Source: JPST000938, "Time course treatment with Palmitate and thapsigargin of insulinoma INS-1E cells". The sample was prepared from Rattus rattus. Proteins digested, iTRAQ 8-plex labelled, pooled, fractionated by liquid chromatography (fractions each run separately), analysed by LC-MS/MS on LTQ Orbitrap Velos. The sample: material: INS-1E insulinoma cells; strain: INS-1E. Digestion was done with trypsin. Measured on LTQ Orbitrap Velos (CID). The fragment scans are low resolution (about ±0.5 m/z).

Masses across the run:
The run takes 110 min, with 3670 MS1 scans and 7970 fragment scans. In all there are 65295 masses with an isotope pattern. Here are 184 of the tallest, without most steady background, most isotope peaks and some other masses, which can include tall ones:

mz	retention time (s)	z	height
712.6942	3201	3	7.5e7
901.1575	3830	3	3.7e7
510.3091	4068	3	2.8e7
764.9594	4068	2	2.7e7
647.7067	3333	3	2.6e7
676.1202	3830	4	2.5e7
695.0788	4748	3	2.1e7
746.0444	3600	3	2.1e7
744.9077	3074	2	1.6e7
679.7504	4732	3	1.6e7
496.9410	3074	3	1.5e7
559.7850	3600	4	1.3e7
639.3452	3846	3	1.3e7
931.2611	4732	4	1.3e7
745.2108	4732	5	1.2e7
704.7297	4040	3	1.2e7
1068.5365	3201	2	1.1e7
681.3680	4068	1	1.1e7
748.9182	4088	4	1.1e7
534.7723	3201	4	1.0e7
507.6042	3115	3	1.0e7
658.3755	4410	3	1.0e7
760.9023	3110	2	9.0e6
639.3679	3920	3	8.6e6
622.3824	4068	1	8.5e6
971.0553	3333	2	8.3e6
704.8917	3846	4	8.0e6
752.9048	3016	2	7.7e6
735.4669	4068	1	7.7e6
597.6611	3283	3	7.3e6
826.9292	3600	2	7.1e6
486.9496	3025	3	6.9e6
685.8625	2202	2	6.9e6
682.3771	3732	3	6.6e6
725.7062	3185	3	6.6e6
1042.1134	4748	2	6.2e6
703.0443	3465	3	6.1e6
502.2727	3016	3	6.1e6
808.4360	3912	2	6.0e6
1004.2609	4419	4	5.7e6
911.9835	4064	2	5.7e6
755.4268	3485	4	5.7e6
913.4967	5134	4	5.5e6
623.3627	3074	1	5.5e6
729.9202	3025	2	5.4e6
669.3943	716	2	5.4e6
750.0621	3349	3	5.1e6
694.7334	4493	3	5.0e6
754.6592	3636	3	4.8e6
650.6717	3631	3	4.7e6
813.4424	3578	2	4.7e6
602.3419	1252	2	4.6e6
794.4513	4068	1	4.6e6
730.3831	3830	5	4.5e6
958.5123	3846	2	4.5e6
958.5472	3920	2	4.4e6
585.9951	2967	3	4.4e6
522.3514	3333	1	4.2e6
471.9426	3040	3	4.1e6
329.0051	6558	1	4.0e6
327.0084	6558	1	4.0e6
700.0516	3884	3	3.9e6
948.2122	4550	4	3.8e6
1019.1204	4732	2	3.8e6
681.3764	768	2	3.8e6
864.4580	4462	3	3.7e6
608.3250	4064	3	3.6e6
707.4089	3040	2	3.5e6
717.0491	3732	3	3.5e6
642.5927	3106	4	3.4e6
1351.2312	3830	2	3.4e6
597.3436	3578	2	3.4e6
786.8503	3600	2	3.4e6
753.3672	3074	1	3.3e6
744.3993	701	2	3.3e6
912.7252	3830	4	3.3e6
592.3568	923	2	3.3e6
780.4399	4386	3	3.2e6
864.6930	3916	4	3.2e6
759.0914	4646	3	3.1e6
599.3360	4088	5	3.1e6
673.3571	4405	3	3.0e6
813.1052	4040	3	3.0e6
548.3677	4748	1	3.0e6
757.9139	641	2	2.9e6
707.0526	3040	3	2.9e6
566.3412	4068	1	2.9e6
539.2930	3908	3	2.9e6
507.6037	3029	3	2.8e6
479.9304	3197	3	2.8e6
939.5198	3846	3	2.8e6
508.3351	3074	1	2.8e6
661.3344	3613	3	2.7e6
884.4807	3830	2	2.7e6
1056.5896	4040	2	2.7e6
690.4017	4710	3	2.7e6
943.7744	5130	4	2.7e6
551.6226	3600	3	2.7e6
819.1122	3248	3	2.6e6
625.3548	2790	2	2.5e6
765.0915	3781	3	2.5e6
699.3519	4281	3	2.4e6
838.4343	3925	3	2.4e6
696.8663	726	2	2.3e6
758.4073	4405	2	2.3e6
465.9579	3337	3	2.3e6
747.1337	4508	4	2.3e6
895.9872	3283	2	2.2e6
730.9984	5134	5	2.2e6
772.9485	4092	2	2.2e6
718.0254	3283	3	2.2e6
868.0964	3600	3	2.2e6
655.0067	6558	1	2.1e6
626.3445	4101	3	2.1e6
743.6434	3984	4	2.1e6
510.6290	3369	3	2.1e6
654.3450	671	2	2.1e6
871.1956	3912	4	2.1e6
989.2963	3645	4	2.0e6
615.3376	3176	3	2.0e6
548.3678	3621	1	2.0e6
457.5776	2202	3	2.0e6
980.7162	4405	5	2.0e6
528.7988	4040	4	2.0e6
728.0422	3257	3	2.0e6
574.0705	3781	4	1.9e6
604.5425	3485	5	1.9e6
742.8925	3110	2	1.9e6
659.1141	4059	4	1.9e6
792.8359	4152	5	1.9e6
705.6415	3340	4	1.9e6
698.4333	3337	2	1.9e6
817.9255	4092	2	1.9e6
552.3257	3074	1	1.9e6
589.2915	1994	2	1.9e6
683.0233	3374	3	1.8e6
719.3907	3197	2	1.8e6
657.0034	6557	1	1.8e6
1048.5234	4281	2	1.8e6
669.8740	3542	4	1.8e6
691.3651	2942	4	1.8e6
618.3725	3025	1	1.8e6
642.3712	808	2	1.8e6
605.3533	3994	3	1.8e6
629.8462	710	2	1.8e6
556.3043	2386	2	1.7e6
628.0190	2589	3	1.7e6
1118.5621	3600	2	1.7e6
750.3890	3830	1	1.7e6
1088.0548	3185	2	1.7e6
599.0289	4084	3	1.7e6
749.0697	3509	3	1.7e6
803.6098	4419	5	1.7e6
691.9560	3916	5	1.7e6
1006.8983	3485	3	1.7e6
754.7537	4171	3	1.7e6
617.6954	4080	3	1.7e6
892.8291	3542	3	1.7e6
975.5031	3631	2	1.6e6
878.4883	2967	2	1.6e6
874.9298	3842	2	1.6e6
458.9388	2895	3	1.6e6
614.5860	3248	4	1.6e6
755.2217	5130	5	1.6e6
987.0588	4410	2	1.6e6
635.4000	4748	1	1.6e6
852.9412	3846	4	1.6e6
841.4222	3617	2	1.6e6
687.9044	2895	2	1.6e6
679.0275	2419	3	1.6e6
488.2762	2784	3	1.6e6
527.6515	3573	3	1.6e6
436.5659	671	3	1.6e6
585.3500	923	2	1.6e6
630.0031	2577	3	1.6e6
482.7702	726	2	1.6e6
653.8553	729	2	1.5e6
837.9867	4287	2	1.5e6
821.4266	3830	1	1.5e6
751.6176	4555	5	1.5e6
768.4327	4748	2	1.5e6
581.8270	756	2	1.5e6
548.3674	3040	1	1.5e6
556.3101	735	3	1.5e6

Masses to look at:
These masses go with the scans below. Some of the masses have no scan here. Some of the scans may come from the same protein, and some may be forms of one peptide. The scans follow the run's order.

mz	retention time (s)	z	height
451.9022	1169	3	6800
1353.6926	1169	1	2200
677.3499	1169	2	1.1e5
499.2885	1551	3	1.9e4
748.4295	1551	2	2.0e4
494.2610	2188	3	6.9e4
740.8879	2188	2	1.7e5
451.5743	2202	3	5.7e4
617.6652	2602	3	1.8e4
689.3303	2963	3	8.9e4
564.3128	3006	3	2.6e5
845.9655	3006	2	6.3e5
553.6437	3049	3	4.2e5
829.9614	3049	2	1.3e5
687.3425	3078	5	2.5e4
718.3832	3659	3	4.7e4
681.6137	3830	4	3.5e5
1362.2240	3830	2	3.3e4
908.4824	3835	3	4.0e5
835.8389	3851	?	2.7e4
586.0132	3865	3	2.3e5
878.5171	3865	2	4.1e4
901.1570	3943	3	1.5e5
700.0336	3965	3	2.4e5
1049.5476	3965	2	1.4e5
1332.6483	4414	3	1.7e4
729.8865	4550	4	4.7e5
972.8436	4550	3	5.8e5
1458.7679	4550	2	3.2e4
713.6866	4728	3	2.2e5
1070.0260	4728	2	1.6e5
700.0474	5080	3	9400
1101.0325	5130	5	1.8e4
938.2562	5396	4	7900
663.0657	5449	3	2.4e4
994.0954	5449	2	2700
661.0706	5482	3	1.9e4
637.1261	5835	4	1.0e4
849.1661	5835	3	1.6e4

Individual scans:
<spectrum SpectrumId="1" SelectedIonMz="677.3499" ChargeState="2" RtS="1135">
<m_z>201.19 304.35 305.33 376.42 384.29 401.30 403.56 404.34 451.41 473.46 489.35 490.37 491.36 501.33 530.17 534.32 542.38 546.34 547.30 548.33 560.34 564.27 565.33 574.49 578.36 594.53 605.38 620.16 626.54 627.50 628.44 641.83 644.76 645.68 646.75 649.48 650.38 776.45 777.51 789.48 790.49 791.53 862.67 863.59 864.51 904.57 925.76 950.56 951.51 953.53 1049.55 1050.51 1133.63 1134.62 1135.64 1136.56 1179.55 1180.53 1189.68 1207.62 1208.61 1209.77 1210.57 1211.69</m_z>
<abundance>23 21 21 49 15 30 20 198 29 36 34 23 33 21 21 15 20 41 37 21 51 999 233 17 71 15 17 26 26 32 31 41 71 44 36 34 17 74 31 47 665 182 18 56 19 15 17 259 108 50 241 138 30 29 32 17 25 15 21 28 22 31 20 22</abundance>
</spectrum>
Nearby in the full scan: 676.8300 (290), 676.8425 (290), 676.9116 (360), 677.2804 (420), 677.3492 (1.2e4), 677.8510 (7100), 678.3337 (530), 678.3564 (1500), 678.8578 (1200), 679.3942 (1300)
Suggested sequence: [+304.2054]-VSSPDYPER
Confidence: 99%
Interpreted peaks:
y2	304.35
a1	376.42
y3	401.30
b1	404.34
b2-H2O	473.46
b2	491.36
y4-H2O	546.34
b3-H2O	560.34
y4	564.27
y4 iso1	565.33
b3	578.36
y6	776.45
y6 iso1	777.51
b5	790.49
b5 iso1	791.53
y7	863.59
y7 iso1	864.51
y8	950.56
y8 iso1	951.51
b6	953.53
b8	1179.55
b8 iso1	1180.53

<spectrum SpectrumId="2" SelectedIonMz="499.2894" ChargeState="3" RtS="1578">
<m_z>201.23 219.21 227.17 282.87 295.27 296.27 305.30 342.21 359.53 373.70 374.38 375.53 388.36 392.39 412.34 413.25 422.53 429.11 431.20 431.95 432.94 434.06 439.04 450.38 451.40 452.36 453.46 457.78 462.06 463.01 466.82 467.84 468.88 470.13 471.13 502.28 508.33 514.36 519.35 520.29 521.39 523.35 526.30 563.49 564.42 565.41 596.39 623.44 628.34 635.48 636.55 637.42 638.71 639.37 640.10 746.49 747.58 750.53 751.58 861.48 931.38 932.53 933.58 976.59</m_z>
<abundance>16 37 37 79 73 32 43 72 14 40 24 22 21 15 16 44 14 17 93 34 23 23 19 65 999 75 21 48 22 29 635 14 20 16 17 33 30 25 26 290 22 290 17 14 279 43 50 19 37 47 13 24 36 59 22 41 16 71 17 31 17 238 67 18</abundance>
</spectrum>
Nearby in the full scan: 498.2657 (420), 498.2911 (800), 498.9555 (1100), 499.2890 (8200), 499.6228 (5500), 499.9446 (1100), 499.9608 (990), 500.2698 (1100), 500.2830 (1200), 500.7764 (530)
Suggested sequence: [+304.2054]-SQPEDALK[+304.2054]
Confidence: 99%
Interpreted peaks:
b5^2	431.20
y1	451.40
y1 iso1	452.36
b6^2	466.82
b2	520.29
b2 iso1	521.39
b7^2	523.35
y2	564.42
y2 iso1	565.41
y3	635.48
y3 iso1	636.55
b4	746.49
b4 iso1	747.58
y4	750.53
y4 iso1	751.58
b5	861.48
b6	932.53
b6 iso1	933.58
y6	976.59

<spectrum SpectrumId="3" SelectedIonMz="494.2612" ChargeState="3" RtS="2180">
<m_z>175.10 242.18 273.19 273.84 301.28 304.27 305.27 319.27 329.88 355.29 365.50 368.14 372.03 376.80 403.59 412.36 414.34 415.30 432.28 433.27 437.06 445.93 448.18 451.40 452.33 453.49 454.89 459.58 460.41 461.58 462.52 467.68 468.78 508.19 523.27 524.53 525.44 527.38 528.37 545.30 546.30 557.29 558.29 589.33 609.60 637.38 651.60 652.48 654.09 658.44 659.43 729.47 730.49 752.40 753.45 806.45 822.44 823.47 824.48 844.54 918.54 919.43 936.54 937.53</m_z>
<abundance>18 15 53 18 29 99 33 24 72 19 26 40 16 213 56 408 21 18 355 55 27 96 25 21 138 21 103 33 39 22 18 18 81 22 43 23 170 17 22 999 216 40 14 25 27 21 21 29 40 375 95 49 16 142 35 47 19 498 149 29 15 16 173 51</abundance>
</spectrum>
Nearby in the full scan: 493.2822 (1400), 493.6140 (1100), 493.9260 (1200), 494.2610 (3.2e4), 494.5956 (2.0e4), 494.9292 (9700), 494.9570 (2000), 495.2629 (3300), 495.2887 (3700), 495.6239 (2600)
Suggested sequence: [+304.2054]-M[+15.9949]ANDAILQER
Confidence: 99%
Interpreted peaks:
y4^2	273.19
y2	304.27
y5^2	329.88
y6^2	365.50
b4^2	376.80
b5^2	412.36
y3	432.28
y3 iso1	433.27
b1	452.33
b1 iso1	453.49
b6^2	468.78
b2	523.27
b7^2	525.44
y4-NH3	528.37
y4	545.30
y4 iso1	546.30
b8^2	589.33
b3	637.38
y5	658.44
y5 iso1	659.43
y6	729.47
y6 iso1	730.49
b4	752.40
b4 iso1	753.45
b5-NH3	806.45
b5	823.47
b5 iso1	824.48
y7	844.54
b6	936.54
b6 iso1	937.53

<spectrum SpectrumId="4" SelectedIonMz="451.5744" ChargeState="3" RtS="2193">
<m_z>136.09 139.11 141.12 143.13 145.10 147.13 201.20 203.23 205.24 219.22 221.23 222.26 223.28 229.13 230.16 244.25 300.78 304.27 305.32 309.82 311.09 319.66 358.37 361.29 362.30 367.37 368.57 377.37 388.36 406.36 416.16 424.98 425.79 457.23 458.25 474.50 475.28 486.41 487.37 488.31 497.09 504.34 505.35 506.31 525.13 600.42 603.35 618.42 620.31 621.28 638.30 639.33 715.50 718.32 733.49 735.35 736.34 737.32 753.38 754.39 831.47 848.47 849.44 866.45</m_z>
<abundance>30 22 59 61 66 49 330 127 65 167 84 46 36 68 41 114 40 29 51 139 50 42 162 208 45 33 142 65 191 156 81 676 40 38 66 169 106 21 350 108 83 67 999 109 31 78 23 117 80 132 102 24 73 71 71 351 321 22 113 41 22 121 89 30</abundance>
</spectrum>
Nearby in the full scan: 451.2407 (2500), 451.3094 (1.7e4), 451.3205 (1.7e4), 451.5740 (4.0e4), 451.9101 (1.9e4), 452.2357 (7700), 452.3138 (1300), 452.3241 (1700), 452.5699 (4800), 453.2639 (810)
Suggested sequence: [+304.2054]-TVID[-18.0106]YNGER
Confidence: 80%
Lower-ranked matches: [+304.2054]-T[-18.0106]VIDYNGER 10%
Interpreted peaks, assuming the first:
imm. Y	136.09
y2	304.27
b3^2	309.82
y5^2	319.66
b4^2	358.37
y3	361.29
y3 iso1	362.30
y6^2	368.57
b1	406.36
y7^2	424.98
y4-H2O	457.23
y4-NH3	458.25
y8^2	474.50
b2-H2O	487.37
b2-H2O iso1	488.31
b6^2	497.09
b2	505.35
b2 iso1	506.31
b3-H2O	600.42
b3	618.42
y5-H2O	620.31
y5-NH3	621.28
y5	638.30
y5 iso1	639.33
b4	715.50
y6-NH3	718.32
y6	735.35
y7	848.47

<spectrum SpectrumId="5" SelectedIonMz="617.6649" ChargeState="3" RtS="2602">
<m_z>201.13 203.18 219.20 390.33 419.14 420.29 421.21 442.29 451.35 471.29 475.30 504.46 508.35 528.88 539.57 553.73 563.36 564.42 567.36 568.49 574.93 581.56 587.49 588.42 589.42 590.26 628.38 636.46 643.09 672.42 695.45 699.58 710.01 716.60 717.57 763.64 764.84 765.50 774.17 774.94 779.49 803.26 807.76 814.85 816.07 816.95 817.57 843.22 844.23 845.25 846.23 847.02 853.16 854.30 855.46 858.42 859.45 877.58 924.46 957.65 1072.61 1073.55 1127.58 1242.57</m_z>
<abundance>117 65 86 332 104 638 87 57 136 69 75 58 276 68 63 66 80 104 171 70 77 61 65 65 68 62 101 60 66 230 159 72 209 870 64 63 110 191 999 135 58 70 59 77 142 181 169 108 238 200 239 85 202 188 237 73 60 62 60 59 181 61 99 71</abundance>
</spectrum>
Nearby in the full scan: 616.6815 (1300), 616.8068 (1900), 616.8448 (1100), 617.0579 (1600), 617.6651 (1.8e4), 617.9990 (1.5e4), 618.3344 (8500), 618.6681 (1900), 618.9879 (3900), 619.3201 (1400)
Suggested sequence: [+304.2054]-DFQYVDRDGK[+304.2054]
Confidence: 99%
Interpreted peaks:
y4^2	390.33
b1	420.29
b1 iso1	421.21
y1	451.35
y2	508.35
b2	567.36
b2 iso1	568.49
y8^2	643.09
b8^2	672.42
b3	695.45
y9^2	716.60
y4	779.49
b4	858.42
b5	957.65
b6	1072.61
b6 iso1	1073.55

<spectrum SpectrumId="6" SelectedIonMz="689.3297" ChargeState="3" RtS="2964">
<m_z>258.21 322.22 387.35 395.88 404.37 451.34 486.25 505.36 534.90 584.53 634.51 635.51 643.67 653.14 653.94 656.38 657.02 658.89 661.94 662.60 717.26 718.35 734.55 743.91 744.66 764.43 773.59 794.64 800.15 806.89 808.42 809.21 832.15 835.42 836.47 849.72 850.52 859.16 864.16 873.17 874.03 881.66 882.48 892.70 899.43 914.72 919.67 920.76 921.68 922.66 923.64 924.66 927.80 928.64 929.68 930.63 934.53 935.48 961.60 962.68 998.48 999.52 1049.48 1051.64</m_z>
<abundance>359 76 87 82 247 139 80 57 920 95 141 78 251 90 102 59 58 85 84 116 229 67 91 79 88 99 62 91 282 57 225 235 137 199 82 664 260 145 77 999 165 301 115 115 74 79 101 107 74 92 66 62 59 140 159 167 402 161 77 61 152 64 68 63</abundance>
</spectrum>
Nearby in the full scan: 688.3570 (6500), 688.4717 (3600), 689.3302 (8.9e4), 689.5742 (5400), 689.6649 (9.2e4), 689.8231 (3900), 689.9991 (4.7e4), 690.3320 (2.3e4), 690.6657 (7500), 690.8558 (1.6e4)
Suggested sequence: [+304.2054]-VTERYDVTW[+31.9898]EEM[+15.9949]R
Confidence: 85%
Interpreted peaks:
y2	322.22
b4^2	395.88
b1	404.37
y3	451.34
b2	505.36
b6^2	534.90
b7^2	584.53
b3	634.51
b3 iso1	635.51
y10^2	717.26
b9^2	743.91
b4-NH3	773.59
b10^2	808.42
y12^2	832.15
b11-H2O^2	864.16
b11^2	873.17
y6	899.43
y7	998.48
y7 iso1	999.52
b6-NH3	1051.64

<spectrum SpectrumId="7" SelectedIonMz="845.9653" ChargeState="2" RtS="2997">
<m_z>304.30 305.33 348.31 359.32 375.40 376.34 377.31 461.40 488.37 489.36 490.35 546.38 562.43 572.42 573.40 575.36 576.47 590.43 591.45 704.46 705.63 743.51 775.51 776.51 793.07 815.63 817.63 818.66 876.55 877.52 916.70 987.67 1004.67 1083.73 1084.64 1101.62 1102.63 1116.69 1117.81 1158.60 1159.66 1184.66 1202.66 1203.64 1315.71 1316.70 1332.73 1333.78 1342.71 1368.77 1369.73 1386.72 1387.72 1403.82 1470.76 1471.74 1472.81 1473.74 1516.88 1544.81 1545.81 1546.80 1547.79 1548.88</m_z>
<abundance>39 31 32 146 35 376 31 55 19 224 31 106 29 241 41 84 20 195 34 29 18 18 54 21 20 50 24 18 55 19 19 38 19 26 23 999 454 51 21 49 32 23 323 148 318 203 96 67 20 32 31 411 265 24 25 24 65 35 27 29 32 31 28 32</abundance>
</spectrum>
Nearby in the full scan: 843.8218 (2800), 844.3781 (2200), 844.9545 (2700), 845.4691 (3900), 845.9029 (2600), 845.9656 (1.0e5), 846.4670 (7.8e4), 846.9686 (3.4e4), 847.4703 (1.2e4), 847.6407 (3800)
Suggested sequence: [+304.2054]-ALTPQTAETDAIR
Confidence: 99%
Interpreted peaks:
a1	348.31
y3	359.32
b1	376.34
b1 iso1	377.31
a2	461.40
b2	489.36
b2 iso1	490.35
a3	562.43
b3-H2O	572.42
y5	575.36
y5 iso1	576.47
b3	590.43
b3 iso1	591.45
y6	704.46
y7	775.51
y7 iso1	776.51
b5	815.63
y8	876.55
y8 iso1	877.52
b6	916.70
b7	987.67
y10-H2O	1083.73
y10	1101.62
y10 iso1	1102.63
b8	1116.69
b8 iso1	1117.81
y11-H2O	1184.66
y11	1202.66
y11 iso1	1203.64
y12	1315.71
y12 iso1	1316.70
b10	1332.73
b10 iso1	1333.78
b11-NH3	1386.72
b11-NH3 iso1	1387.72
b11	1403.82
b12	1516.88

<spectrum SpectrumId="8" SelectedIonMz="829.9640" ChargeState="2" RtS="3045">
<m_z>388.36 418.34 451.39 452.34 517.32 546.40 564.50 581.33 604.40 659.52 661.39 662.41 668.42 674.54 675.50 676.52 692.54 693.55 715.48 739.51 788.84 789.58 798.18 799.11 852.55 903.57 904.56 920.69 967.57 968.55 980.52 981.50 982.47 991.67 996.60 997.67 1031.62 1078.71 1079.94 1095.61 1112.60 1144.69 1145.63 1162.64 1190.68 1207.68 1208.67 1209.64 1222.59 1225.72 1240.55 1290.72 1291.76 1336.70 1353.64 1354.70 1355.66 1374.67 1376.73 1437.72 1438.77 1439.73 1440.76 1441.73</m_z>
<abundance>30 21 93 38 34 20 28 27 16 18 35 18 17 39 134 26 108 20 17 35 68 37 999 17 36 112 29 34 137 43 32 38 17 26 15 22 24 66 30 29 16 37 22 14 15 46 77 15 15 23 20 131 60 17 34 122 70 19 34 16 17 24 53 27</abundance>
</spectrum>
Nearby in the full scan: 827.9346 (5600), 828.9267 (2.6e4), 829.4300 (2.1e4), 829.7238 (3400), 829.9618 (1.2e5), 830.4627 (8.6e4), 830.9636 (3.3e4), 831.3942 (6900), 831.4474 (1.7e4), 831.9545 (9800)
Suggested sequence: [+304.2054]-M[+15.9949]ESALDQLK[+304.2054]
Confidence: 99%
Interpreted peaks:
y1	451.39
y2	564.50
b2	581.33
b3	668.42
y3-H2O	674.54
y3-NH3	675.50
y3-NH3 iso1	676.52
y3	692.54
y3 iso1	693.55
b4	739.51
y4-H2O	789.58
b5	852.55
y5-NH3	903.57
y5-NH3 iso1	904.56
y5	920.69
b6	967.57
b6 iso1	968.55
y6	991.67
y7	1078.71
b7	1095.61
y8	1207.68
b8	1208.67
b8 iso1	1209.64

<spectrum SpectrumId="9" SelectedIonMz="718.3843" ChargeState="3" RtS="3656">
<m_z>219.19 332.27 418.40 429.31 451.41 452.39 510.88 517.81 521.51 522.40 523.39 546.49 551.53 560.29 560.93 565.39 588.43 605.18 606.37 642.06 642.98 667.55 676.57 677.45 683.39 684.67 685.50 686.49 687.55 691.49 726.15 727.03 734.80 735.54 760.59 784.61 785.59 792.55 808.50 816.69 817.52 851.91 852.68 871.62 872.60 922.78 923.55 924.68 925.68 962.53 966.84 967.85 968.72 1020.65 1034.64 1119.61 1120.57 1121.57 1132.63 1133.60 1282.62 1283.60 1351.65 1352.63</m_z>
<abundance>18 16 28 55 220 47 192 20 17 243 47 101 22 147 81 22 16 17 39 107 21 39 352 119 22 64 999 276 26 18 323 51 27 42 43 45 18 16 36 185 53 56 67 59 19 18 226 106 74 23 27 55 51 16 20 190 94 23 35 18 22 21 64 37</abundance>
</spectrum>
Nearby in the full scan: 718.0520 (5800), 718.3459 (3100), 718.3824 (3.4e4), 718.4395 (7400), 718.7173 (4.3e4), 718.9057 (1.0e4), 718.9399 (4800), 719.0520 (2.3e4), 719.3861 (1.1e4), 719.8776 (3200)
Suggested sequence: [+304.2054]-LM[+15.9949]NEDPVYSVYAK[+304.2054]
Confidence: 99%
Interpreted peaks:
b1	418.40
y1	451.41
y1 iso1	452.39
b6^2	510.88
y6^2	517.81
y2	522.40
y2 iso1	523.39
b7-H2O^2	551.53
b7^2	560.29
b2	565.39
b8^2	642.06
y3-H2O	667.55
b9-H2O^2	676.57
y3	685.50
y3 iso1	686.49
b10-H2O^2	726.15
y4	784.61
y4 iso1	785.59
b4	808.50
b11^2	816.69
b12^2	851.91
y5	871.62
y5 iso1	872.60
b5	923.55
b5 iso1	924.68
b6	1020.65
y6	1034.64
b7	1119.61
b7 iso1	1120.57
b8	1282.62
b8 iso1	1283.60
b9-H2O	1351.65
b9-H2O iso1	1352.63

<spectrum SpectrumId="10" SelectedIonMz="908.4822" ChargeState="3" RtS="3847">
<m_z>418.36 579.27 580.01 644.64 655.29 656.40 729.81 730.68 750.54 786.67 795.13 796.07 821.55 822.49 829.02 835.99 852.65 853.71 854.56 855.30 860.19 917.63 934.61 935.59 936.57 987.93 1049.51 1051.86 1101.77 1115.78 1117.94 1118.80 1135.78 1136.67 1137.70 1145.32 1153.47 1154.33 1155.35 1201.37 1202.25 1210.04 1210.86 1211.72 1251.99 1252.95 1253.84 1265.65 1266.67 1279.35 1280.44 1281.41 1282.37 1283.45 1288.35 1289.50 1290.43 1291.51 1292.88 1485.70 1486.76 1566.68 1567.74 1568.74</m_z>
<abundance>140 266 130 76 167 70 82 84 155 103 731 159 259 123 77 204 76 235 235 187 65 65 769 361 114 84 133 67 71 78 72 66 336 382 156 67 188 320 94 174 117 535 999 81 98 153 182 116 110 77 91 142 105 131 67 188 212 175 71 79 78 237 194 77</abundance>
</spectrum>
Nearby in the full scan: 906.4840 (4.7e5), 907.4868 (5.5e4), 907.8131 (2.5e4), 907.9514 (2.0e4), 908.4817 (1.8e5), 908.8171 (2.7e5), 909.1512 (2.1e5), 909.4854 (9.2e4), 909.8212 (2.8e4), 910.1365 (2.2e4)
Suggested sequence: [+304.2054]-LAK[+304.2054]VDATEESDLAQQYGVR plus a sodium ion in place of a proton (+21.982 Da), site not determined
Confidence: 90%
Interpreted peaks:
b1	418.36
y6	750.54
y7	821.55
y7 iso1	822.49
b10-H2O^2	829.02
y15^2	852.65
y8-NH3	917.63
y8	934.61
y8 iso1	935.59
b13^2	987.93
y9	1049.51
b14^2	1051.86
b15^2	1115.78
y10	1136.67
y10 iso1	1137.70
y18^2	1153.47
b6-H2O	1210.86
b6-H2O iso1	1211.72
y11	1265.65
y11 iso1	1266.67
y14	1566.68
y14 iso1	1567.74

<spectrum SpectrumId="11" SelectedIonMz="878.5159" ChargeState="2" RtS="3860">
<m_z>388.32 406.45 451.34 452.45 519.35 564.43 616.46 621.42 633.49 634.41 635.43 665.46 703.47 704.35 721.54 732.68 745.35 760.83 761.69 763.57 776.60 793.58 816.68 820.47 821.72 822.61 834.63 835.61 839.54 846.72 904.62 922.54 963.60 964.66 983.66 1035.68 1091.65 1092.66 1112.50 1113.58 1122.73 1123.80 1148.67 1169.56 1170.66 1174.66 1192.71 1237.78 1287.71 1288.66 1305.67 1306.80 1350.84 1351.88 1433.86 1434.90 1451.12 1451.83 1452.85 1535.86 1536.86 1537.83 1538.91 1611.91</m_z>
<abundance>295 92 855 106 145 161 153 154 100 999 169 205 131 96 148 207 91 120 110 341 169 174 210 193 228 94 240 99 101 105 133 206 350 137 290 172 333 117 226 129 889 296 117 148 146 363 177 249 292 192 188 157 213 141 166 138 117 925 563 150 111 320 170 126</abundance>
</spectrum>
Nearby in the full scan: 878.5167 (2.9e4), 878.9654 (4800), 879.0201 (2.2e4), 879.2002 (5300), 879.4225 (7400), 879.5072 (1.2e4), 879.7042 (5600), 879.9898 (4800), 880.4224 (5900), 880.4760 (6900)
Suggested sequence: [+304.2054]-TLDSLEQTIK[+304.2054]
Confidence: 99%
Interpreted peaks:
b1	406.45
y1	451.34
y1 iso1	452.45
b2	519.35
y2	564.43
b3-H2O	616.46
b3	634.41
b3 iso1	635.43
y3	665.46
b4-H2O	703.47
b4	721.54
y4	793.58
b5	834.63
b5 iso1	835.61
y5-H2O	904.62
y5	922.54
b6	963.60
b6 iso1	964.66
y6	1035.68
b7	1091.65
b7 iso1	1092.66
y7	1122.73
y7 iso1	1123.80
b8-H2O	1174.66
b8	1192.71
y8	1237.78
b9-H2O	1287.71
b9-H2O iso1	1288.66
b9	1305.67
b9 iso1	1306.80
y9	1350.84
y9 iso1	1351.88

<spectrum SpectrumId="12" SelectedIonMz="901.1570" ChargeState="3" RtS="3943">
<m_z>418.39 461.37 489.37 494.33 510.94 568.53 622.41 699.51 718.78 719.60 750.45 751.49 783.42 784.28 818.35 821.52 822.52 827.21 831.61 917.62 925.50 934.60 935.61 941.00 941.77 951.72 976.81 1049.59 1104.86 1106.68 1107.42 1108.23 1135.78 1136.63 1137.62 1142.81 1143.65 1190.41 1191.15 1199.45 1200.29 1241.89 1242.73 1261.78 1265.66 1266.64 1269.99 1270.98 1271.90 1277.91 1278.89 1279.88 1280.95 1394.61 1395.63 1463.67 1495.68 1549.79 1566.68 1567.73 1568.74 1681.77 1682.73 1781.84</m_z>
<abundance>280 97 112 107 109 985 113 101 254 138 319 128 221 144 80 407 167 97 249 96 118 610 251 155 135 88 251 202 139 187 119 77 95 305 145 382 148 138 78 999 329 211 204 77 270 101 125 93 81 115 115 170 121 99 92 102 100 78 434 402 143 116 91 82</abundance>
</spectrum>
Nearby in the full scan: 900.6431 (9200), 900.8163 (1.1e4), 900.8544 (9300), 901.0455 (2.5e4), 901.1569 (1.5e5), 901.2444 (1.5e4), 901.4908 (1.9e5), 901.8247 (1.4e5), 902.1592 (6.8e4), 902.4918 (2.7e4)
Against scan 10, this peptide measures about 21.98 Da lighter. Recurring here: scan 10's b1, y6, y7, y8, y9, y10, y11 and y14. Shifted by that mass, divided by the ion's charge: that scan's b13^2 to 976.81, b15^2 to 1104.86, y18^2 to 1142.81.
Suggested sequence: [+304.2054]-LAK[+304.2054]VDATEESDLAQQYGVR
Confidence: 99%
Interpreted peaks:
b1	418.39
a2 or b3^2	461.37
b2	489.37
y4	494.33
b4^2	510.94
b5^2	568.53
y5	622.41
y6	750.45
y6 iso1	751.49
b9^2	783.42
y7	821.52
y7 iso1	822.52
b10^2	827.21
y8-NH3	917.62
y8	934.60
y8 iso1	935.61
b12^2	941.00
b13^2	976.81
y9	1049.59
b15^2	1104.86
y17^2	1107.42
b5	1135.78
y10	1136.63
y10 iso1	1137.62
y18^2	1142.81
y11	1265.66
y11 iso1	1266.64
a7	1279.88
y12	1394.61
y12 iso1	1395.63
y13	1495.68
y14-NH3	1549.79
y14	1566.68
y14 iso1	1567.73
y15	1681.77
y15 iso1	1682.73

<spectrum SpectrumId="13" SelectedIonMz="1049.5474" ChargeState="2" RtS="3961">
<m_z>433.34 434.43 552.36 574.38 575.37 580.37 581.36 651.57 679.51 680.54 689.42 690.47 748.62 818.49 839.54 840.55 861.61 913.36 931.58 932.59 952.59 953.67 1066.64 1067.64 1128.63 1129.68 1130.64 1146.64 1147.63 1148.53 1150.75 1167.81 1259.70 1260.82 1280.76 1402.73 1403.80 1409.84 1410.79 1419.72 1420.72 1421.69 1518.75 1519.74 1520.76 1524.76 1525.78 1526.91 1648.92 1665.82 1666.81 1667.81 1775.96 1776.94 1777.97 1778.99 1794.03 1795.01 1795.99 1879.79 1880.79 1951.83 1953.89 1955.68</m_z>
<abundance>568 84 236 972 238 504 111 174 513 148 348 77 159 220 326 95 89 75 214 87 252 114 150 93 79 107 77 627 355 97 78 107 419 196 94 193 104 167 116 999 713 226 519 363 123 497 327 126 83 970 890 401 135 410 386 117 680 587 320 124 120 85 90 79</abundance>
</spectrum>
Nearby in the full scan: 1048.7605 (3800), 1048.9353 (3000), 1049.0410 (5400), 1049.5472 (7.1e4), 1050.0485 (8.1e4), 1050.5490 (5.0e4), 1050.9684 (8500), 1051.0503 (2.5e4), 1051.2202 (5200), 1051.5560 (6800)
Suggested sequence: [+304.2054]-QFVC[+57.0215]INTLEDTQAVR
Confidence: 99%
Interpreted peaks:
b1	433.34
b1 iso1	434.43
a2	552.36
y5	574.38
y5 iso1	575.37
b2	580.37
b2 iso1	581.36
a3	651.57
b3	679.51
b3 iso1	680.54
y6	689.42
y6 iso1	690.47
y7	818.49
b4	839.54
b4 iso1	840.55
y8	931.58
y8 iso1	932.59
b5	952.59
b5 iso1	953.67
b6	1066.64
b6 iso1	1067.64
y10-H2O	1128.63
y10-NH3	1129.68
y10-NH3 iso1	1130.64
y10	1146.64
y10 iso1	1147.63
b7-NH3	1150.75
b7	1167.81
y11	1259.70
y11 iso1	1260.82
b8	1280.76
y12-NH3	1402.73
y12-NH3 iso1	1403.80
b9	1409.84
b9 iso1	1410.79
y12	1419.72
y12 iso1	1420.72
y13	1518.75
y13 iso1	1519.74
b10	1524.76
b10 iso1	1525.78
y14-NH3	1648.92
y14	1665.82
y14 iso1	1666.81

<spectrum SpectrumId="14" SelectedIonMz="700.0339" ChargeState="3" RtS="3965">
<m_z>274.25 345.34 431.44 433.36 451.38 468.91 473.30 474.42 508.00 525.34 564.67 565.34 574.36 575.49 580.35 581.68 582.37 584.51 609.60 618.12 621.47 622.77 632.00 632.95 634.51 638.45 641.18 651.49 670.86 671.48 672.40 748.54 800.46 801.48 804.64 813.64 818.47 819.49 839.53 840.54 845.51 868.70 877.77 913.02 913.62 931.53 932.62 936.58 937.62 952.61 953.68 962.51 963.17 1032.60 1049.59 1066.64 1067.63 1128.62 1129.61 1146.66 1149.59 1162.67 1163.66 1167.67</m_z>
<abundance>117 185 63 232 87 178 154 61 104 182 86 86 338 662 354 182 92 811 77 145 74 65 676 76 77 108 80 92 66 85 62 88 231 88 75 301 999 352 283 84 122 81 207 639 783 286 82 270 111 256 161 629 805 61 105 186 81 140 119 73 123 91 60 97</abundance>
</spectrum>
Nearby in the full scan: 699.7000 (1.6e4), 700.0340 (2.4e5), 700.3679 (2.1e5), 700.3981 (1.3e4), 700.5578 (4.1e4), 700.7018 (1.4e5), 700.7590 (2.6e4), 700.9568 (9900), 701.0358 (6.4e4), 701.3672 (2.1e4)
Same neutral mass as scan 13, at another charge and at about the same time. The peaks in common include that scan's b4, b5, b6, b7, y5, y7, y8 and y10.
Suggested sequence: [+304.2054]-QFVC[+57.0215]INTLEDTQAVR
Confidence: 99%
Interpreted peaks:
y2	274.25
y3	345.34
b1	433.36
y4	473.30
y4 iso1	474.42
y9-H2O^2	508.00
y5	574.36
b7-H2O^2	575.49
b2	580.35
b7^2	584.51
y11-H2O^2	621.47
b8-H2O^2	632.00
b8^2	641.18
a3	651.49
y7-H2O	800.46
y7-H2O iso1	801.48
b11-H2O^2	804.64
b11^2	813.64
y7	818.47
y7 iso1	819.49
b4	839.53
b4 iso1	840.54
b12-H2O^2	868.70
b12^2	877.77
b13^2	913.02
y8	931.53
y8 iso1	932.62
b5	952.61
b5 iso1	953.68
b14^2	962.51
y9	1032.60
b6-NH3	1049.59
b6	1066.64
b6 iso1	1067.63
y10-H2O	1128.62
y10-H2O iso1	1129.61
y10	1146.66
b7	1167.67

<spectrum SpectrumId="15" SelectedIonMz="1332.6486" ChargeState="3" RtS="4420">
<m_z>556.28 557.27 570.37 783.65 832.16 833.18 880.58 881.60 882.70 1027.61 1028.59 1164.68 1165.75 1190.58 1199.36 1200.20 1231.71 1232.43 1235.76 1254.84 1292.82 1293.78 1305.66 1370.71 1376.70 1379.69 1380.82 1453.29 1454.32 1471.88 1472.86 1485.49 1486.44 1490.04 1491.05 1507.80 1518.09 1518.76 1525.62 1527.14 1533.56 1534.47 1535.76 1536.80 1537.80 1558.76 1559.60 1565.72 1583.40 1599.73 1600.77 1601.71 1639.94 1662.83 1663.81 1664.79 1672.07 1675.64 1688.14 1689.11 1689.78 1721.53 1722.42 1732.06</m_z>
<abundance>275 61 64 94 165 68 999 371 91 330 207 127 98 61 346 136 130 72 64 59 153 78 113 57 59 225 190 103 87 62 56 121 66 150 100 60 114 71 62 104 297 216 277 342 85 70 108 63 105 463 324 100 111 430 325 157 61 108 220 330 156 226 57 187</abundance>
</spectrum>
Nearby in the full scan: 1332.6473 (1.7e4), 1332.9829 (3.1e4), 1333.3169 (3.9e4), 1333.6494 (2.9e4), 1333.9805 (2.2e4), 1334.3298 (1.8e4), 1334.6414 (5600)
Suggested sequence: [+42.0106]-M[+15.9949]DETSPLVSPERAQPPEYTFPSVSGAHFPQVPGGAVR
Confidence: 90%
Interpreted peaks:
y6	556.28
y6 iso1	557.27
y16^2	783.65
y9	880.58
y9 iso1	881.60
y10	1027.61
y10 iso1	1028.59
y11	1164.68
y11 iso1	1165.75
y23^2	1199.36
y12	1235.76
y13	1292.82
y13 iso1	1293.78
y26^2	1376.70
y14	1379.69
y14 iso1	1380.82
b27^2	1485.49
y28^2	1490.04
y29^2	1533.56
b28^2	1558.76
y16	1565.72
b14	1599.73
b14 iso1	1600.77
y17	1662.83
y17 iso1	1663.81
y32^2	1688.14

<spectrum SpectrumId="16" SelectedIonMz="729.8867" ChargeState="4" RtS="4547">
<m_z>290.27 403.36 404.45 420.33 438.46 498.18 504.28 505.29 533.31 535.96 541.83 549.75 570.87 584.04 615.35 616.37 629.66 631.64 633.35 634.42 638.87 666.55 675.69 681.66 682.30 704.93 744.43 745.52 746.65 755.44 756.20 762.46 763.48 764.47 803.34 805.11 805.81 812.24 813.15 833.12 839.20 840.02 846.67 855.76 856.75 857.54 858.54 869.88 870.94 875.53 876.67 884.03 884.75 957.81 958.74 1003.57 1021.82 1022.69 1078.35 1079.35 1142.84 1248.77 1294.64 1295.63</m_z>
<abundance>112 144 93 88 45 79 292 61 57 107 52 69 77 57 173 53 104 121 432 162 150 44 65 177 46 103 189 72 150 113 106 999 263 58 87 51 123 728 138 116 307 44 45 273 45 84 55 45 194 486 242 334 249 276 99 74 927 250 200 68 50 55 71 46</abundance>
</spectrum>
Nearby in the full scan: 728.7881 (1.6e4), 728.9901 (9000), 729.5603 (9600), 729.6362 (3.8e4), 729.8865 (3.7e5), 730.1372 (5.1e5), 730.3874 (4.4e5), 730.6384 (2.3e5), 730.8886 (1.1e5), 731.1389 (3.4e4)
Suggested sequence: [+304.2054]-VFDK[+304.2054]YM[+15.9949]TISGFQIEETIDR
Confidence: 99%
Interpreted peaks:
y2	290.27
y3	403.36
y7^2	438.46
y4	504.28
y4 iso1	505.29
b2-H2O	533.31
y5-H2O	615.35
b5^2	631.64
y5	633.35
y5 iso1	634.42
y11-H2O^2	638.87
b3	666.55
y6-H2O	744.43
y6-H2O iso1	745.52
y6	762.46
y6 iso1	763.48
b8^2	812.24
b9-H2O^2	846.67
b9^2	855.76
y7-H2O	857.54
y7	875.53
y7 iso1	876.67
b10^2	884.03
b11^2	957.81
y8	1003.57
b12^2	1021.82
b13^2	1078.35
b14^2	1142.84
y11	1294.64
y11 iso1	1295.63

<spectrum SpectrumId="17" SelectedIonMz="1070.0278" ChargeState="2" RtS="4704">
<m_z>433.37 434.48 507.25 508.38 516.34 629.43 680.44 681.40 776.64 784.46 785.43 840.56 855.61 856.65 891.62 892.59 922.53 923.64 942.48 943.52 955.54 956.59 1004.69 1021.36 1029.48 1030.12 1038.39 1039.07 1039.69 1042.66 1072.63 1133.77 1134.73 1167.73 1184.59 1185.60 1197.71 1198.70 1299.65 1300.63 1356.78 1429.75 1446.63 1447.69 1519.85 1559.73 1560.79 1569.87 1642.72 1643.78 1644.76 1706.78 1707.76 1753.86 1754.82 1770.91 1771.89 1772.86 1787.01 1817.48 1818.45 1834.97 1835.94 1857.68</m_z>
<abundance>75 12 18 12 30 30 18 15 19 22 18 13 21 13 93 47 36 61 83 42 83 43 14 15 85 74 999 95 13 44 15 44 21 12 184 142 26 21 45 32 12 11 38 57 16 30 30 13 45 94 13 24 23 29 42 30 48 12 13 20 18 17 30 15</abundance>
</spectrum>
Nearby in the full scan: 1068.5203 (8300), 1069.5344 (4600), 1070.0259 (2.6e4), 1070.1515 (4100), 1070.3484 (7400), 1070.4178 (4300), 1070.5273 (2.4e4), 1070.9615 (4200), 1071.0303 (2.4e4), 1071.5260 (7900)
Suggested sequence: [+304.2054]-QM[+15.9949]LFDLESAYNAFNR
Confidence: 99%
Interpreted peaks:
b1	433.37
b1 iso1	434.48
y6	784.46
y8	942.48
y8 iso1	943.52
b5	955.54
b5 iso1	956.59
y10	1184.59
y10 iso1	1185.60
b7	1197.71
b7 iso1	1198.70
y11	1299.65
y11 iso1	1300.63
y12	1446.63
y13	1559.73
y13 iso1	1560.79
y14	1706.78
y14 iso1	1707.76

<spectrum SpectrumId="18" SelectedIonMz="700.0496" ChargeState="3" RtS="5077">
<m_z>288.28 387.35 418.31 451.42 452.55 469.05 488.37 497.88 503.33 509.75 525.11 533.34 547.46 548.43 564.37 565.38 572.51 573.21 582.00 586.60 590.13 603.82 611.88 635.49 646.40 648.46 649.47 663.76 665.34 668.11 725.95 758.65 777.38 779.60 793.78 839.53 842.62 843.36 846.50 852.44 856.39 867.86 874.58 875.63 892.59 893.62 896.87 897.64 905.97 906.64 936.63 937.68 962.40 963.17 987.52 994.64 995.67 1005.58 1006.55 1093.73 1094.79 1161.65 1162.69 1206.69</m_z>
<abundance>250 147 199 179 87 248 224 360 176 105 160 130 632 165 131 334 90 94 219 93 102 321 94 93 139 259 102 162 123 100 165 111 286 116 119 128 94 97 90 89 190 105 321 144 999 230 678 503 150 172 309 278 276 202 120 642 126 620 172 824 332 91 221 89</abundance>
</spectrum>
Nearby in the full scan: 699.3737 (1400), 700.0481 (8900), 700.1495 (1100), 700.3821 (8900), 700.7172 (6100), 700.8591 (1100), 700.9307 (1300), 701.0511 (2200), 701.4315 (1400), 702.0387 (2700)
Suggested sequence: [+304.2054]-LFQPFGVIDEC[+57.0215]TVLR
Confidence: 99%
Interpreted peaks:
y2	288.28
y3	387.35
b1	418.31
y4	488.37
b6^2	497.88
y8^2	503.33
b7^2 or b2-H2O	547.46
b2	565.38
b8^2	603.82
y5	648.46
y5 iso1	649.47
b10^2	725.95
y6	777.38
y7	892.59
y7 iso1	893.62
b13^2	905.97
b6	994.64
b6 iso1	995.67
y8	1005.58
y8 iso1	1006.55
b7	1093.73
b7 iso1	1094.79
y10	1161.65
b8	1206.69

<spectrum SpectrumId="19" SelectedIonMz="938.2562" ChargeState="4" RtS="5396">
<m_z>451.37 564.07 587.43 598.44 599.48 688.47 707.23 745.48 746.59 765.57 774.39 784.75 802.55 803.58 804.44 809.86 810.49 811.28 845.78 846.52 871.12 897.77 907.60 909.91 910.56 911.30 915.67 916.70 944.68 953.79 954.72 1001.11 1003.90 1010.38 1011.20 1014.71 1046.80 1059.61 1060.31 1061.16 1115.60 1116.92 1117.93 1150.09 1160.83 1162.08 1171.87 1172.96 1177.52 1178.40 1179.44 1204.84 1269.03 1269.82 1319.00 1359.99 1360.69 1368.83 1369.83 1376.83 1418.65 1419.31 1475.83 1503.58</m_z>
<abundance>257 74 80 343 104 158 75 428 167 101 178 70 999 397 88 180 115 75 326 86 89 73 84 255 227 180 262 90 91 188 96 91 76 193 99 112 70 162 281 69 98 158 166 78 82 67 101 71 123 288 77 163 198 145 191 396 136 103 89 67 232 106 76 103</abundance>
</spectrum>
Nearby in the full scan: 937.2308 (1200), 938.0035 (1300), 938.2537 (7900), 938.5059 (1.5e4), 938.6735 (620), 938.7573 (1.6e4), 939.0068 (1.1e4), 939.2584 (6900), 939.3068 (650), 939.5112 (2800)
Suggested sequence: [+304.2054]-RTGPAATTLSDTAAAESLVDSSEVTVIGFFK[+304.2054]
Confidence: 99%
Interpreted peaks:
y1	451.37
b9^2	587.43
y2	598.44
y2 iso1	599.48
b11^2 or a4	688.47
y3	745.48
y3 iso1	746.59
b13^2	774.39
y4	802.55
y4 iso1	803.58
b15^2	845.78
b16^2	909.91
y5	915.67
y5 iso1	916.70
b17-H2O^2	944.68
b17^2	953.79
b18-H2O^2	1001.11
b18^2	1010.38
y6	1014.71
b19^2	1059.61
y7	1115.60
b21^2	1160.83
b23^2	1269.03
b25-H2O^2	1359.99
b25^2	1368.83
b26^2	1418.65
b28^2	1503.58

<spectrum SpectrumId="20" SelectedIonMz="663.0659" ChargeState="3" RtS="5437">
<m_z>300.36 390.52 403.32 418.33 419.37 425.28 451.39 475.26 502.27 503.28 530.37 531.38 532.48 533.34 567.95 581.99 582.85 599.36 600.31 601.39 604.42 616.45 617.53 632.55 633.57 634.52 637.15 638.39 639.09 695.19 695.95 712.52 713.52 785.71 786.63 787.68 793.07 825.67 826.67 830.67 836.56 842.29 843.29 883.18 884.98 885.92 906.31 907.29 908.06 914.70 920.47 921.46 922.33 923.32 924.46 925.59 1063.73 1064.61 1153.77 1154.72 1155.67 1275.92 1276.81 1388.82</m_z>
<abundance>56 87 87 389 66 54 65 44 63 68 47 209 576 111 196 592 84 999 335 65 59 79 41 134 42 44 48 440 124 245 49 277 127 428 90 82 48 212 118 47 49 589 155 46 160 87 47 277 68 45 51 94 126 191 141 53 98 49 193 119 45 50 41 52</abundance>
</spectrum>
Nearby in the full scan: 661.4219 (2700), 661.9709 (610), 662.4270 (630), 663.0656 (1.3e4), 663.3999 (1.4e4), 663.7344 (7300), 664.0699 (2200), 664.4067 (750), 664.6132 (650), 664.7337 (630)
Suggested sequence: [+304.2054]-ILEPGLNVLIPVLDR plus a sodium ion in place of a proton (+21.982 Da), site not determined
Confidence: 90%
Interpreted peaks:
y5^2	300.36
y3	403.32
b1	418.33
b1 iso1	419.37
y4	502.27
b2	531.38
b7^2	532.48
b8^2	581.99
y5	599.36
y5 iso1	600.31
b9^2	638.39
b10^2	695.19
y6	712.52
y6 iso1	713.52
y14^2	785.71
b12^2	793.07
y7	825.67
y7 iso1	826.67
b5	836.56
b14^2	907.29
b7	1063.73
b7 iso1	1064.61
b9	1275.92
b9 iso1	1276.81
b10	1388.82

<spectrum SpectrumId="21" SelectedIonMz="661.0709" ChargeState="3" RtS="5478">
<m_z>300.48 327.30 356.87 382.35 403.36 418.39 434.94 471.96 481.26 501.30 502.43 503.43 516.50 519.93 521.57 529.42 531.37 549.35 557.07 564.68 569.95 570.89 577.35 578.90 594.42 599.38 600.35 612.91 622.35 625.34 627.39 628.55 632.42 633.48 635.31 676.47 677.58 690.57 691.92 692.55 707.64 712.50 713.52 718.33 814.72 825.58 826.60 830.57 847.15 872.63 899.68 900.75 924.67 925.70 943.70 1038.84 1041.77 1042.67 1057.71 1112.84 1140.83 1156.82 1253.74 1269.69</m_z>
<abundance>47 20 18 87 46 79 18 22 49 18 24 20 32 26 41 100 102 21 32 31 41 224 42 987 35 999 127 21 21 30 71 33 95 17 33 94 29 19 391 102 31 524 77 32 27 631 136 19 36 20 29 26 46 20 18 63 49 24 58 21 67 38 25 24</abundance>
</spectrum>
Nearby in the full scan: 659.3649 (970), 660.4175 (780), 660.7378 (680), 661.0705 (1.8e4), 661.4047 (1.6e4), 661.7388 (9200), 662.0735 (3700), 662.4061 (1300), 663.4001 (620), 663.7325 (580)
Against scan 20, this peptide measures about 5.98 Da lighter. Shared peaks include scan 20's b1, b2, y3, y4, y5, y6 and y7. Shifted by that mass, divided by the ion's charge: that scan's b5 to 830.57, b7 to 1057.71, b7^2 to 529.42, b8^2 to 578.90, b10^2 to 691.92.
Suggested sequence: [+304.2054]-ILEP[+15.9949]GLNVLIPVLDR
Confidence: 55%
Interpreted peaks:
y3	403.36
b1	418.39
y4	502.43
y9^2	519.93
b7^2	529.42
b2	531.37
b8-H2O^2	569.95
b8^2	578.90
y5	599.38
y5 iso1	600.35
a3	632.42
b10^2	691.92
y6	712.50
y6 iso1	713.52
y7	825.58
y7 iso1	826.60
b5	830.57
y8	924.67
b6	943.70
y9	1038.84
b7	1057.71
b8	1156.82

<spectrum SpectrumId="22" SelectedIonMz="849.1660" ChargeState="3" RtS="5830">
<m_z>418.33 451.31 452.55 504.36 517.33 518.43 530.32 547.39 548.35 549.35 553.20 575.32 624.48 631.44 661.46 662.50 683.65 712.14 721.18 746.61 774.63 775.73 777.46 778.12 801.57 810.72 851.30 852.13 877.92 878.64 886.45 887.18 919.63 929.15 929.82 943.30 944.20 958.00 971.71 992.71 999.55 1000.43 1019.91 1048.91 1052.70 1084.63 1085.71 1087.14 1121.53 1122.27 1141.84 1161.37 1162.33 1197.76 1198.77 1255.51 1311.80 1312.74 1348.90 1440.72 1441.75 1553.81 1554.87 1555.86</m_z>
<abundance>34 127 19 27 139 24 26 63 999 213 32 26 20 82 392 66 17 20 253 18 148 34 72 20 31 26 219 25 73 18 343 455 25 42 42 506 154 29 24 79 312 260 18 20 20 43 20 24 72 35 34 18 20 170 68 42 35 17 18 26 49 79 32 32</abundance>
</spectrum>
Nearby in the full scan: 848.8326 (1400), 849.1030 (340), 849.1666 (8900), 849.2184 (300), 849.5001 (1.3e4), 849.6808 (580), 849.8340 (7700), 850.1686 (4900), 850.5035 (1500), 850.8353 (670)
Suggested sequence: [+304.2054]-LVNPDQLLNEIM[+15.9949]AILPK[+304.2054]
Confidence: 99%
Interpreted peaks:
b1	418.33
y1	451.31
b2	517.33
b2 iso1	518.43
y2-H2O	530.32
y2	548.35
y2 iso1	549.35
b3	631.44
y3	661.46
y3 iso1	662.50
b10^2	721.18
y4	774.63
y4 iso1	775.73
b11^2	777.46
b12^2	851.30
b13^2	886.45
b14^2	943.30
y14^2	958.00
y6	992.71
b15^2	999.55
b7	1084.63
b7 iso1	1085.71
b8	1197.76
b8 iso1	1198.77
b9	1311.80
b9 iso1	1312.74
b10	1440.72
b11	1553.81
b11 iso1	1554.87

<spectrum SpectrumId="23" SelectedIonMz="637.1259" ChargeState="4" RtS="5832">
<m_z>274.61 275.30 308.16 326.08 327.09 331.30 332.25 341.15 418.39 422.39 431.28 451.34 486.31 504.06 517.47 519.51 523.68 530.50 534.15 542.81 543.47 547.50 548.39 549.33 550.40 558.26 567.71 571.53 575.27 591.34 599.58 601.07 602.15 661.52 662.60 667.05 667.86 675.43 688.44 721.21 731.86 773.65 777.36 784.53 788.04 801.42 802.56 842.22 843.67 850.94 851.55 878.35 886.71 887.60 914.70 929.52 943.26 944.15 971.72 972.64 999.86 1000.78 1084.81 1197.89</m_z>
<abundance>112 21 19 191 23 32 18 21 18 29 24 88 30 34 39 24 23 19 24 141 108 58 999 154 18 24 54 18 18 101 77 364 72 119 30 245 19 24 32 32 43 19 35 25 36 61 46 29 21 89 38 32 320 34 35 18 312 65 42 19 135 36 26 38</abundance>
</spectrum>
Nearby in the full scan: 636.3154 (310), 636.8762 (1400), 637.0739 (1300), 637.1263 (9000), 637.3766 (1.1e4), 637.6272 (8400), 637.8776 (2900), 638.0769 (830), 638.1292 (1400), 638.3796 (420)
Same neutral mass as scan 22, at another charge and at about the same time. Recurring here: scan 22's b8, b12^2, b13^2, b14^2, b15^2, y1, y2 and y3.
Suggested sequence: [+304.2054]-LVNPDQLLNEIM[+15.9949]AILPK[+304.2054]
Confidence: 99%
Interpreted peaks:
y2^2	274.61
y3^2	331.30
b1	418.39
y1	451.34
b2	517.47
b7^2	542.81
y2	548.39
y2 iso1	549.33
b8^2	599.58
y3	661.52
y3 iso1	662.60
y11^2	788.04
b12^2	850.94
b13^2	886.71
b14^2	943.26
b6	971.72
b6 iso1	972.64
b15^2	999.86
b7	1084.81
b8	1197.89

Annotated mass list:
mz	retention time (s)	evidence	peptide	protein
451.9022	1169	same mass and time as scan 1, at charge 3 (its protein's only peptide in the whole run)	[+304.2054]-VSSPDYPER	Pfkfb2 (rests on one peptide)
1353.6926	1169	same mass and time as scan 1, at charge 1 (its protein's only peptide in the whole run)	[+304.2054]-VSSPDYPER	Pfkfb2 (rests on one peptide)
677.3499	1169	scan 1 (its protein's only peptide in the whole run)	[+304.2054]-VSSPDYPER	Pfkfb2 (rests on one peptide)
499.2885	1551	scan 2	[+304.2054]-SQPEDALK[+304.2054]	Etl4
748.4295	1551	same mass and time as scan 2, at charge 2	[+304.2054]-SQPEDALK[+304.2054]	Etl4
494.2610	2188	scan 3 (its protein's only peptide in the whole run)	[+304.2054]-M[+15.9949]ANDAILQER	Ncoa5 (rests on one peptide)
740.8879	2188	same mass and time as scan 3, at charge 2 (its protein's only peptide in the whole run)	[+304.2054]-M[+15.9949]ANDAILQER	Ncoa5 (rests on one peptide)
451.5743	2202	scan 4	[+304.2054]-TVID[-18.0106]YNGER (site uncertain)	P4hb
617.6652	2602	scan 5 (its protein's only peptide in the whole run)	[+304.2054]-DFQYVDRDGK[+304.2054]	Epn1 (rests on one peptide)
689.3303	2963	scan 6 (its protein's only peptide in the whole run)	[+304.2054]-VTERYDVTW[+31.9898]EEM[+15.9949]R	Emc2 (rests on one peptide)
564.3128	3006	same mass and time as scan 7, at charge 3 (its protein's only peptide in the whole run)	[+304.2054]-ALTPQTAETDAIR	Eipr1 (rests on one peptide)
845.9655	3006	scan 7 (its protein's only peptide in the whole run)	[+304.2054]-ALTPQTAETDAIR	Eipr1 (rests on one peptide)
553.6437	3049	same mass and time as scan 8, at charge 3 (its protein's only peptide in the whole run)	[+304.2054]-M[+15.9949]ESALDQLK[+304.2054]	Taldo1 (rests on one peptide)
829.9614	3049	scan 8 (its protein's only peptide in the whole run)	[+304.2054]-M[+15.9949]ESALDQLK[+304.2054]	Taldo1 (rests on one peptide)
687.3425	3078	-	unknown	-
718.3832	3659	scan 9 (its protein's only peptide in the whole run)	[+304.2054]-LM[+15.9949]NEDPVYSVYAK[+304.2054]	Stam (rests on one peptide)
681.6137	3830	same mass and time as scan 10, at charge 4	[+304.2054]-LAK[+304.2054]VDATEESDLAQQYGVR with a sodium ion in place of a proton (+21.982 Da) (unlocalised)	P4hb
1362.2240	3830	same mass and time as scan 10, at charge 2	[+304.2054]-LAK[+304.2054]VDATEESDLAQQYGVR plus a sodium ion in place of a proton (+21.982 Da), site not determined	P4hb
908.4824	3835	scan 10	[+304.2054]-LAK[+304.2054]VDATEESDLAQQYGVR plus a sodium ion in place of a proton (+21.982 Da), site not determined	P4hb
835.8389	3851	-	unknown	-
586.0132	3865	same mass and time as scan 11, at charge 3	[+304.2054]-TLDSLEQTIK[+304.2054]	Etl4
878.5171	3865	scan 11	[+304.2054]-TLDSLEQTIK[+304.2054]	Etl4
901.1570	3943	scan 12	[+304.2054]-LAK[+304.2054]VDATEESDLAQQYGVR	P4hb
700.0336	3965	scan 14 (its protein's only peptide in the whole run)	[+304.2054]-QFVC[+57.0215]INTLEDTQAVR	Wdr47 (rests on one peptide)
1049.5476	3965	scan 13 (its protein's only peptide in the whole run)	[+304.2054]-QFVC[+57.0215]INTLEDTQAVR	Wdr47 (rests on one peptide)
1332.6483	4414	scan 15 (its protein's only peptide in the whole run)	[+42.0106]-M[+15.9949]DETSPLVSPERAQPPEYTFPSVSGAHFPQVPGGAVR	Pi4k2a (rests on one peptide)
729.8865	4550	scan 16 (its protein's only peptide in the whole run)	[+304.2054]-VFDK[+304.2054]YM[+15.9949]TISGFQIEETIDR	Anxa5 (rests on one peptide)
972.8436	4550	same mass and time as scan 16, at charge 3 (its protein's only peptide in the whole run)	[+304.2054]-VFDK[+304.2054]YM[+15.9949]TISGFQIEETIDR	Anxa5 (rests on one peptide)
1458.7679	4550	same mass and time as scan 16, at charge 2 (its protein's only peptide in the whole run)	[+304.2054]-VFDK[+304.2054]YM[+15.9949]TISGFQIEETIDR	Anxa5 (rests on one peptide)
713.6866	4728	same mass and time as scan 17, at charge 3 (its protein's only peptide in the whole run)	[+304.2054]-QM[+15.9949]LFDLESAYNAFNR	Vps28 (rests on one peptide)
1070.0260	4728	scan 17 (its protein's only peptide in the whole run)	[+304.2054]-QM[+15.9949]LFDLESAYNAFNR	Vps28 (rests on one peptide)
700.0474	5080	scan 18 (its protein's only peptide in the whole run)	[+304.2054]-LFQPFGVIDEC[+57.0215]TVLR	Celf5 (rests on one peptide)
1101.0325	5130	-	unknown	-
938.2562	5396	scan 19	[+304.2054]-RTGPAATTLSDTAAAESLVDSSEVTVIGFFK[+304.2054]	P4hb
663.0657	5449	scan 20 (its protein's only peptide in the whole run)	[+304.2054]-ILEPGLNVLIPVLDR and a sodium ion in place of a proton (+21.982 Da), position not fixed by the fragments	Stoml2 (rests on one peptide)
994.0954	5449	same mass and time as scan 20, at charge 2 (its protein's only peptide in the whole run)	[+304.2054]-ILEPGLNVLIPVLDR with a sodium ion in place of a proton (+21.982 Da) (unlocalised)	Stoml2 (rests on one peptide)
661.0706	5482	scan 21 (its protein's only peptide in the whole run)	[+304.2054]-ILEP[+15.9949]GLNVLIPVLDR (uncertain)	Stoml2, if the peptide is right (rests on one peptide)
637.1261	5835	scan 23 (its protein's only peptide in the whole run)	[+304.2054]-LVNPDQLLNEIM[+15.9949]AILPK[+304.2054]	Melk (rests on one peptide)
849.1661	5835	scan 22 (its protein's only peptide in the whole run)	[+304.2054]-LVNPDQLLNEIM[+15.9949]AILPK[+304.2054]	Melk (rests on one peptide)

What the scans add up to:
- Scans 2 and 11: 2 peptides of Enhancer trap locus 4 (Etl4, A0A8I6GEH8, Rattus norvegicus). These scans cover residues 1677-1684 and 1714-1723 of its 1992 residues.
- Scans 4, 10, 12 and 19: 3 peptides of Protein disulfide-isomerase (P4hb, P04785, Rattus norvegicus). These scans cover residues 81-99, 134-164 and 455-463 of its 509 residues.